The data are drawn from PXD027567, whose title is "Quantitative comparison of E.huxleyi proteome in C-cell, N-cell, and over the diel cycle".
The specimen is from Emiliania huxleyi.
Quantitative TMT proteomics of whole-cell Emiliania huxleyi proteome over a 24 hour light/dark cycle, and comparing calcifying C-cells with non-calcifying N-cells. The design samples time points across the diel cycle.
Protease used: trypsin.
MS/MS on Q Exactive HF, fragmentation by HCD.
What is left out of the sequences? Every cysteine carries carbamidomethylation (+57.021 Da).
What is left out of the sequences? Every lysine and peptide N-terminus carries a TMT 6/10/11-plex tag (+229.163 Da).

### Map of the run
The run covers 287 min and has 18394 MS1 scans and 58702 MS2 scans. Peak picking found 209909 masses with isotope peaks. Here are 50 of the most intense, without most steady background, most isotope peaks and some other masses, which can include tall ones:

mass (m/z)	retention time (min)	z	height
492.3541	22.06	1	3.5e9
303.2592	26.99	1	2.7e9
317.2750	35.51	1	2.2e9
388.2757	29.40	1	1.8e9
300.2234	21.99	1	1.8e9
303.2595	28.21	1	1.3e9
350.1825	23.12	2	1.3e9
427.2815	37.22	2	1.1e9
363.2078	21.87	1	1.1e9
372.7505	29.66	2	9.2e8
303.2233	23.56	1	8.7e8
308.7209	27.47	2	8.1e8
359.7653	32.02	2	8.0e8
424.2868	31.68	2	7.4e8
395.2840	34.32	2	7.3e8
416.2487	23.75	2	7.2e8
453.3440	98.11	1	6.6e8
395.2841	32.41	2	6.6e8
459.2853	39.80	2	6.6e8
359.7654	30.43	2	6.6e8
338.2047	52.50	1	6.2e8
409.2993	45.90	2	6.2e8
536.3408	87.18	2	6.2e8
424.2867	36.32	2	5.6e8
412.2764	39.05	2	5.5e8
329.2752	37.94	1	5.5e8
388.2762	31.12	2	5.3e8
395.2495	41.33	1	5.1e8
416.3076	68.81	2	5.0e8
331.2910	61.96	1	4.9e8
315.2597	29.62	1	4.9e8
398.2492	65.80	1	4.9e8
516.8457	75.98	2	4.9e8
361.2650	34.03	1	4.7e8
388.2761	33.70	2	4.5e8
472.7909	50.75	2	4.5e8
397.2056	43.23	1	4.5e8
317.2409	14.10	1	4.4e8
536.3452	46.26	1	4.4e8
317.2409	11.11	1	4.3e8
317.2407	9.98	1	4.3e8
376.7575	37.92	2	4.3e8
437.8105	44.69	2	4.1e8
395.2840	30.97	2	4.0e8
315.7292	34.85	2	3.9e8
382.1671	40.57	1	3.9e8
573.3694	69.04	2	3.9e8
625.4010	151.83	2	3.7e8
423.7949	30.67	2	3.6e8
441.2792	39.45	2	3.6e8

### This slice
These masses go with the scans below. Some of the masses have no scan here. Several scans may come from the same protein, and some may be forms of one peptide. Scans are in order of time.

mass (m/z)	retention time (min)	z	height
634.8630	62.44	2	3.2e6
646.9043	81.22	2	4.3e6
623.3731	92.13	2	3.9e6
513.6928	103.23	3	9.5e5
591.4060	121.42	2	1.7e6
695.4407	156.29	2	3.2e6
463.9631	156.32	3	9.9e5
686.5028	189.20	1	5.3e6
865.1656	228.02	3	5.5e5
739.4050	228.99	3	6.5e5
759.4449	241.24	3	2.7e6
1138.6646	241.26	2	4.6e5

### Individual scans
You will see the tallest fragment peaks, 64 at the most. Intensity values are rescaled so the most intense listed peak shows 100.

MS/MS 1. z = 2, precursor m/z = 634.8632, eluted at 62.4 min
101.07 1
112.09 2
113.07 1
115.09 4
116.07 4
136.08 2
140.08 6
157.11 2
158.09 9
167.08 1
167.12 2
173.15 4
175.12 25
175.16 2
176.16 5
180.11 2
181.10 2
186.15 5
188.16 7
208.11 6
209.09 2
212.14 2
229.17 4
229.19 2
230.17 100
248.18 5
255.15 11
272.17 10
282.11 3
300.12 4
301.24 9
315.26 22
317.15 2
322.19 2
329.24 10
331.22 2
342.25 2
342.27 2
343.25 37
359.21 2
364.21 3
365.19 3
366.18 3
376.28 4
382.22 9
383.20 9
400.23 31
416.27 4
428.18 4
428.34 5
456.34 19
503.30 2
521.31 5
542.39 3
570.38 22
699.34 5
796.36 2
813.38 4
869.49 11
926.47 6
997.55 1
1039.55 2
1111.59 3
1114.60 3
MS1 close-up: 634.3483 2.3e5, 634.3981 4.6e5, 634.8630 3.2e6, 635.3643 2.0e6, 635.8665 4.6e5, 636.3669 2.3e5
Proposed sequence: LINPSDQPR, near certain
From: UTP--glucose-1-phosphate uridylyltransferase (EMIHUDRAFT_426881, R1F553)
Fragment ions:
imm. Q: 101.07
imm. R-NH3: 112.09
y1-H2O: 157.11
y1-NH3: 158.09
y1: 175.12
cleaved tag: 230.17
y2-NH3: 255.15
y2: 272.17
internal PSD-H2O: 282.11
internal PSD: 300.12
a1: 315.26
b1: 343.25
y3-H2O: 382.22
y3-NH3: 383.20
y3: 400.23
internal PSDQ: 428.18
a2: 428.34
b2: 456.34
a3: 542.39
b3: 570.38
y6: 699.34
y7-NH3: 796.36
y7: 813.38
b6: 869.49
y8: 926.47
b7: 997.55

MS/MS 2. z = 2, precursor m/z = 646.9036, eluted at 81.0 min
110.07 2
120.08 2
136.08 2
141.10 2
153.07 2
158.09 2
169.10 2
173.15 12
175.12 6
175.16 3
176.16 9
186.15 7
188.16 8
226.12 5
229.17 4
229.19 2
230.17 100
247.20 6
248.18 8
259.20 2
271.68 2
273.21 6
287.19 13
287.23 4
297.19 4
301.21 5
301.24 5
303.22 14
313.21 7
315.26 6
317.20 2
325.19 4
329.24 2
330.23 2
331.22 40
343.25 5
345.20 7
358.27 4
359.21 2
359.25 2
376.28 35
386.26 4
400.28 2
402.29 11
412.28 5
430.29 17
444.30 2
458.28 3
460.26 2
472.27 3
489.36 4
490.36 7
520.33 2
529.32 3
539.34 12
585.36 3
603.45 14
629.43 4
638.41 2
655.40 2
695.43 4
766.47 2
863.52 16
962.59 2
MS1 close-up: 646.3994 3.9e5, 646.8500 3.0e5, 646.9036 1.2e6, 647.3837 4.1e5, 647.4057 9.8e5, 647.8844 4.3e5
Proposed sequence: TVPAGVYK, near certain
From: UTP--glucose-1-phosphate uridylyltransferase (EMIHUDRAFT_426881, R1F553)
Fragment ions:
imm. Y: 136.08
internal PAG: 226.12
cleaved tag: 230.17
a1: 303.22
internal VPAG: 325.19
b1: 331.22
y1-H2O: 358.27
y1-NH3: 359.25
y1: 376.28
a2: 402.29
b2-H2O: 412.28
b2: 430.29
y2: 539.34
y3: 638.41
b5: 655.40
y4: 695.43
y5: 766.47
y6: 863.52
y7: 962.59

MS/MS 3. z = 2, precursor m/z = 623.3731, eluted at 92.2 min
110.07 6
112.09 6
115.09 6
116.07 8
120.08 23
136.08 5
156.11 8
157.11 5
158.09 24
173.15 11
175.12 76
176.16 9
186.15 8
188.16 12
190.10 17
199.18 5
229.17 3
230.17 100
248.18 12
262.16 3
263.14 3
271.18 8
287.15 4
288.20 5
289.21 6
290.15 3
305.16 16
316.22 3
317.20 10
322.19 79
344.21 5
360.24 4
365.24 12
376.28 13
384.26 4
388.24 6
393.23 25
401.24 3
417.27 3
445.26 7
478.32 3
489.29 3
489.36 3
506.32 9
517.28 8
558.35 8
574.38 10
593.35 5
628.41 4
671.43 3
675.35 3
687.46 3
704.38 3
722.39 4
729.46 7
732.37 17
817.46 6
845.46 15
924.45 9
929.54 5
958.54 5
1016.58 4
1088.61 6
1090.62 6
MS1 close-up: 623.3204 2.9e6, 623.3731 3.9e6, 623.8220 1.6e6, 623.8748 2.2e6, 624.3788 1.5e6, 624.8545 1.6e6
Proposed sequence: SAETGGLLLR, near certain
From: UTP--glucose-1-phosphate uridylyltransferase (EMIHUDRAFT_426881, R1F553)
Fragment ions:
imm. R-NH3: 112.09
y1-H2O: 157.11
y1-NH3: 158.09
y1: 175.12
cleaved tag: 230.17
y2-NH3: 271.18
y2: 288.20
a1: 289.21
b1: 317.20
a2: 360.24
y7++: 365.24
y3-NH3: 384.26
b2: 388.24
a3: 489.29
b3: 517.28
y6: 628.41
b5: 675.35
a6: 704.38
y7: 729.46
b6: 732.37
a7: 817.46
b7: 845.46
y9: 929.54
b8: 958.54
Further peaks fit a co-eluting peptide: NTIIPTK (2+), giving y1 376.28, b2 445.26, b3 558.35, y3 574.38, b4 671.43, y4 687.46

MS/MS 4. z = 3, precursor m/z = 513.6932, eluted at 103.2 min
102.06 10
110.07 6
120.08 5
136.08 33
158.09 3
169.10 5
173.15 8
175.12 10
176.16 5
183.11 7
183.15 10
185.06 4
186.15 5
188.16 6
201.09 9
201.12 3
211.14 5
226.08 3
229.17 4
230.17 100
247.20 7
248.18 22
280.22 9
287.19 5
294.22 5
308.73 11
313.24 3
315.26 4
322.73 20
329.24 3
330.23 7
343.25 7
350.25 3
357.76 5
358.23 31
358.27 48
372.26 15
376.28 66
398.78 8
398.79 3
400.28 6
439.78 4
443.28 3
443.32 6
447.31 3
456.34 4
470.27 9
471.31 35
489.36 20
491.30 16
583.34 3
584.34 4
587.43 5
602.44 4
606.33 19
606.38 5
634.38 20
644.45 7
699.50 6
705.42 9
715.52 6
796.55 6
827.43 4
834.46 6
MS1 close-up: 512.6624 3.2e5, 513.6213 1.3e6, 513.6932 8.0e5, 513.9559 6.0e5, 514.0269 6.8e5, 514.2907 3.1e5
Proposed sequence: KGVPPIIK, near certain
From: UTP--glucose-1-phosphate uridylyltransferase (EMIHUDRAFT_426881, R1F553)
Fragment ions:
cleaved tag: 230.17
b1++: 294.22
b2++: 322.73
y4++: 350.25
y1-H2O: 358.27
b3++: 372.26
y1: 376.28
y5++: 398.78
y2: 489.36
b1: 587.43
y3: 602.44
b2: 644.45
y4: 699.50
a3: 715.52
y5: 796.55

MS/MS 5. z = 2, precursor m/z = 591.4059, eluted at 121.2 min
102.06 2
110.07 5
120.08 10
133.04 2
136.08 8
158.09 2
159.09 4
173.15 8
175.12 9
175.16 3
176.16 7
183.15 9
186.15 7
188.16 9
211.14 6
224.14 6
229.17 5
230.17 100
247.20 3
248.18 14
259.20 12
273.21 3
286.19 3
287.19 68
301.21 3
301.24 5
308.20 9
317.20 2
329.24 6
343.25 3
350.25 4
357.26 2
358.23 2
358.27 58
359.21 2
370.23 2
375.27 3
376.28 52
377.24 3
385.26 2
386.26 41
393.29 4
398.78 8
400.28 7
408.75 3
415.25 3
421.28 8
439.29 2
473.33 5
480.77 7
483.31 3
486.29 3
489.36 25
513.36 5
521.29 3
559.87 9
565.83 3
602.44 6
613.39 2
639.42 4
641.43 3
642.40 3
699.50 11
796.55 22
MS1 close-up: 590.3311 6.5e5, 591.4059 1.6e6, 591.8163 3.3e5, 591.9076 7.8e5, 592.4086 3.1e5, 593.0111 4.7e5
Against scan 4, the neutral mass is about 357.26 Da lighter. Recurring here: scan 4's y1, y2, y3, y4, y4++, y5 and y5++. Moved by the same mass: scan 4's b2 to 287.19 (b1 here).
Proposed sequence: GVPPIIK, near certain
From: UTP--glucose-1-phosphate uridylyltransferase (EMIHUDRAFT_426881, R1F553)
Fragment ions:
internal PI-CO: 183.15
internal PI: 211.14
cleaved tag: 230.17
a1: 259.20
b1: 287.19
internal PPI: 308.20
y4++: 350.25
a2: 358.27
y1: 376.28
b2: 386.26
y5++: 398.78
internal PPII: 421.28
b3: 483.31
y2: 489.36
y3: 602.44
y4: 699.50
y5: 796.55

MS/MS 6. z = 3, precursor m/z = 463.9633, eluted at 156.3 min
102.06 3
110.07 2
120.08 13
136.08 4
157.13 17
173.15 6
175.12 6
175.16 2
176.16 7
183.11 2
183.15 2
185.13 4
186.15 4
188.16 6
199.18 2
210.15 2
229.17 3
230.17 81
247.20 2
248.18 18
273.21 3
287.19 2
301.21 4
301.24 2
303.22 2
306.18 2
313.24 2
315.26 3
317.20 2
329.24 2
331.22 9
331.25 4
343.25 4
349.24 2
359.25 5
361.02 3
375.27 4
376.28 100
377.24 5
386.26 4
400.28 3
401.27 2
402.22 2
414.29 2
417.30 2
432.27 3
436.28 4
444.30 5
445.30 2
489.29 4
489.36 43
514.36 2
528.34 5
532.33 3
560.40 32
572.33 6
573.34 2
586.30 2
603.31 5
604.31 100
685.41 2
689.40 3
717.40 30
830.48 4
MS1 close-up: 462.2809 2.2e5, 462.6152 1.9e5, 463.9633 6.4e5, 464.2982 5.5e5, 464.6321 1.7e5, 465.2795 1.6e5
Proposed sequence: TTGDLLALK, near certain
From: UTP--glucose-1-phosphate uridylyltransferase (EMIHUDRAFT_426881, R1F553)
Fragment ions:
internal LA-CO: 157.13
internal LA: 185.13
cleaved tag: 230.17
a1: 303.22
b1: 331.22
y1-NH3: 359.25
y1: 376.28
b2: 432.27
b3: 489.29
y2: 489.36
y3: 560.40
b4-H2O: 586.30
b4: 604.31
a5: 689.40
b5: 717.40
b6: 830.48

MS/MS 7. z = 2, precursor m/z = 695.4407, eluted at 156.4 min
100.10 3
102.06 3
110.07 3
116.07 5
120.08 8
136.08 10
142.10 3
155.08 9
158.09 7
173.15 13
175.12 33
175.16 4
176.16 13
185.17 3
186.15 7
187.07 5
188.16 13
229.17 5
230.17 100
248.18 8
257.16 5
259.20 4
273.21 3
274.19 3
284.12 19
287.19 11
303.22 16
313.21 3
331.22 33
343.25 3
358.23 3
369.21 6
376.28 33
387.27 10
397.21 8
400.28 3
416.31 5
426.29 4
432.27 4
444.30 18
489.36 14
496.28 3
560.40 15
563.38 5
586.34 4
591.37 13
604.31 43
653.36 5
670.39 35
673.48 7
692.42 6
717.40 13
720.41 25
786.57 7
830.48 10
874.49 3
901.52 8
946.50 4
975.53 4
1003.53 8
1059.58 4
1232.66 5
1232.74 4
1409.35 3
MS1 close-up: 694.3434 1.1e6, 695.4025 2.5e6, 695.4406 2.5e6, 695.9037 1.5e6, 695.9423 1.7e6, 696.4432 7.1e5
The same neutral mass as scan 6, in a different charge state and at about the same time. The peaks in common include that scan's b1, b2, b4, b5, b6, y1, y2 and y3.
Proposed sequence: TTGDLLALK, near certain
From: UTP--glucose-1-phosphate uridylyltransferase (EMIHUDRAFT_426881, R1F553)
Fragment ions:
cleaved tag: 230.17
a1: 303.22
b1: 331.22
y1: 376.28
b2: 432.27
y2: 489.36
y3: 560.40
b4: 604.31
y4: 673.48
b5: 717.40
y5: 786.57
b6: 830.48
b7: 901.52
Further peaks fit a co-eluting peptide: TLFEPGEIVR (2+), giving y1 175.12, y2 274.19, y3 387.27, b2 444.30, b3 591.37, y6 670.39, b4 720.41, b6 874.49, y8 946.50, b7 1003.53, y9 1059.58

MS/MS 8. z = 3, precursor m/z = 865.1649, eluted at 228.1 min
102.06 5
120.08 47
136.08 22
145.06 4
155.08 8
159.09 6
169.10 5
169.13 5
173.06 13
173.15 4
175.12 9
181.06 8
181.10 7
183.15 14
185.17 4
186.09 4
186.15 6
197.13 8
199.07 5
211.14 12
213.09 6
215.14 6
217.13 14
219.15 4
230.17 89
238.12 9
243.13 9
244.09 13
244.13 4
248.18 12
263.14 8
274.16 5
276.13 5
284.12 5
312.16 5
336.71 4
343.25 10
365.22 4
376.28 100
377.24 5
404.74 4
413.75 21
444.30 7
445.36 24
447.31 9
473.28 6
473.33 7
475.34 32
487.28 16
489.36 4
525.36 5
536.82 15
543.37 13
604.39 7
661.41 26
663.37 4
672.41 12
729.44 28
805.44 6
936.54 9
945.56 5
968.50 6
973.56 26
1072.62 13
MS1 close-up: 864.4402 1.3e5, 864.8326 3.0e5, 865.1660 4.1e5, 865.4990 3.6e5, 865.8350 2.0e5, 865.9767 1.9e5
Proposed sequence: LTVEGPFVIESGVVFQGEVK selected as M+1, near certain
From: UTP--glucose-1-phosphate uridylyltransferase (EMIHUDRAFT_426881, R1F553)
Fragment ions:
imm. E: 102.06
imm. F: 120.08
internal SG: 145.06
internal GP: 155.08
internal QG: 186.09
internal IE-CO: 215.14
cleaved tag: 230.17
internal IE: 243.13
internal SGV: 244.13
internal FQ: 276.13
internal EGP: 284.12
b1: 343.25
y1: 376.28
b2: 444.30
y2: 475.34
b3-H2O: 525.36
b3: 543.37
y3: 604.39
y4: 661.41
b4: 672.41
b5: 729.44
y6: 936.54
a7: 945.56
b7: 973.56
b8: 1072.62

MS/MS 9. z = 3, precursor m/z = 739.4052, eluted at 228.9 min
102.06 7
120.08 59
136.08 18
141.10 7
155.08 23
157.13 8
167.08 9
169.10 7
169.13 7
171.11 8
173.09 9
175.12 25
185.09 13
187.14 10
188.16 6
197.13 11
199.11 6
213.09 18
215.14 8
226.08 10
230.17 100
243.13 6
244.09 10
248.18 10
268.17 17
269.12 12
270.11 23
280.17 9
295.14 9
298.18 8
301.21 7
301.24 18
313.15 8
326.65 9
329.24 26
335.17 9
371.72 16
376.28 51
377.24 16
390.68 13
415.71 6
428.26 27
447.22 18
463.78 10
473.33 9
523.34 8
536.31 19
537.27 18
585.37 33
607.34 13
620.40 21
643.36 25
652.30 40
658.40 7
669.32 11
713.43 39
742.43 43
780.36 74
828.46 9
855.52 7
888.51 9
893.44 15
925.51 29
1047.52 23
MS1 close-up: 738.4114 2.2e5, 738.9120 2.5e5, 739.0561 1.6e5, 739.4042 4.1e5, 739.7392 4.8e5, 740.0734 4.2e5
Proposed sequence: FCDQLATLIPDGAPSLLR, near certain
From: UTP--glucose-1-phosphate uridylyltransferase (EMIHUDRAFT_426881, R1F553)
Fragment ions:
imm. F: 120.08
y1: 175.12
cleaved tag: 230.17
internal DGA: 244.09
internal PDG: 270.11
internal PSL-H2O: 280.17
internal PSL: 298.18
internal GAPS: 313.15
b1: 377.24
b2: 537.27
y5: 585.37
b3: 652.30
y7: 713.43
b4: 780.36
y8: 828.46
b5: 893.44
y9: 925.51
b7-H2O: 1047.52

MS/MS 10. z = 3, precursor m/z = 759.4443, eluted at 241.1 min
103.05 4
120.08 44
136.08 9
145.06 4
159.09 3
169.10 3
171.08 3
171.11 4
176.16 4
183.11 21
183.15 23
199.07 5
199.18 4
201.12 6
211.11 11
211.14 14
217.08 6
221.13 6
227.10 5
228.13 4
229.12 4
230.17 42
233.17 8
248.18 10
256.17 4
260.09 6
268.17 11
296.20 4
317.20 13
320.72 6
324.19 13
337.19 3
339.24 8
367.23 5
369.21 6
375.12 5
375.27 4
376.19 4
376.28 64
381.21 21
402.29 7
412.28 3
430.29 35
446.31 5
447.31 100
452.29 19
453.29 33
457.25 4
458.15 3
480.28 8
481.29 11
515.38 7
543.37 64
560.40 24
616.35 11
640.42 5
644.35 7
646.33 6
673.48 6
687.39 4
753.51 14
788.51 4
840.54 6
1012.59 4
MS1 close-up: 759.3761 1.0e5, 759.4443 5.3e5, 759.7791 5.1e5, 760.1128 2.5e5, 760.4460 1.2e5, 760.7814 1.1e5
Proposed sequence: SLLPISGDDTFLDLIAK, near certain
From: UTP--glucose-1-phosphate uridylyltransferase (EMIHUDRAFT_426881, R1F553)
Fragment ions:
imm. F: 120.08
internal SG: 145.06
internal IS-H2O: 183.11
internal LP-CO: 183.15
internal DT-H2O: 199.07
internal IS: 201.12
internal LP: 211.14
internal DT: 217.08
internal LD: 229.12
cleaved tag: 230.17
internal SGD: 260.09
b1: 317.20
internal SGDD: 375.12
internal FLD: 376.19
y1: 376.28
a2: 402.29
b2-H2O: 412.28
b2: 430.29
y2: 447.31
a3: 515.38
b3: 543.37
y3: 560.40
y15+++: 616.35
b4: 640.42
y4: 673.48
b5: 753.51
y5: 788.51
b6: 840.54
b8: 1012.59

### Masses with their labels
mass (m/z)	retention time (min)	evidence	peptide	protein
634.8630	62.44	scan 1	LINPSDQPR	UTP--glucose-1-phosphate uridylyltransferase (R1F553)
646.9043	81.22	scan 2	TVPAGVYK	UTP--glucose-1-phosphate uridylyltransferase (R1F553)
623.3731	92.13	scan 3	SAETGGLLLR	UTP--glucose-1-phosphate uridylyltransferase (R1F553)
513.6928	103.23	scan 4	KGVPPIIK	UTP--glucose-1-phosphate uridylyltransferase (R1F553)
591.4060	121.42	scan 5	GVPPIIK	UTP--glucose-1-phosphate uridylyltransferase (R1F553)
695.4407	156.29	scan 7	TTGDLLALK	UTP--glucose-1-phosphate uridylyltransferase (R1F553)
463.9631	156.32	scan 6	TTGDLLALK	UTP--glucose-1-phosphate uridylyltransferase (R1F553)
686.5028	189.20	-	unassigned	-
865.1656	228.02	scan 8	LTVEGPFVIESGVVFQGEVK selected as M+1	UTP--glucose-1-phosphate uridylyltransferase (R1F553)
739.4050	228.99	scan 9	FCDQLATLIPDGAPSLLR	UTP--glucose-1-phosphate uridylyltransferase (R1F553)
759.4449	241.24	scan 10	SLLPISGDDTFLDLIAK	UTP--glucose-1-phosphate uridylyltransferase (R1F553)
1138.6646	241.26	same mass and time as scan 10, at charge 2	SLLPISGDDTFLDLIAK	UTP--glucose-1-phosphate uridylyltransferase (R1F553)

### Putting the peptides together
- Scans 1, 2, 3, 4, 5, 6, 7, 8, 9 and 10: 9 peptides of UTP--glucose-1-phosphate uridylyltransferase (EMIHUDRAFT_426881, R1F553). These scans cover residues 260-276, 455-464, 563-571, 590-597, 604-621 and 625-661 of its 665 residues.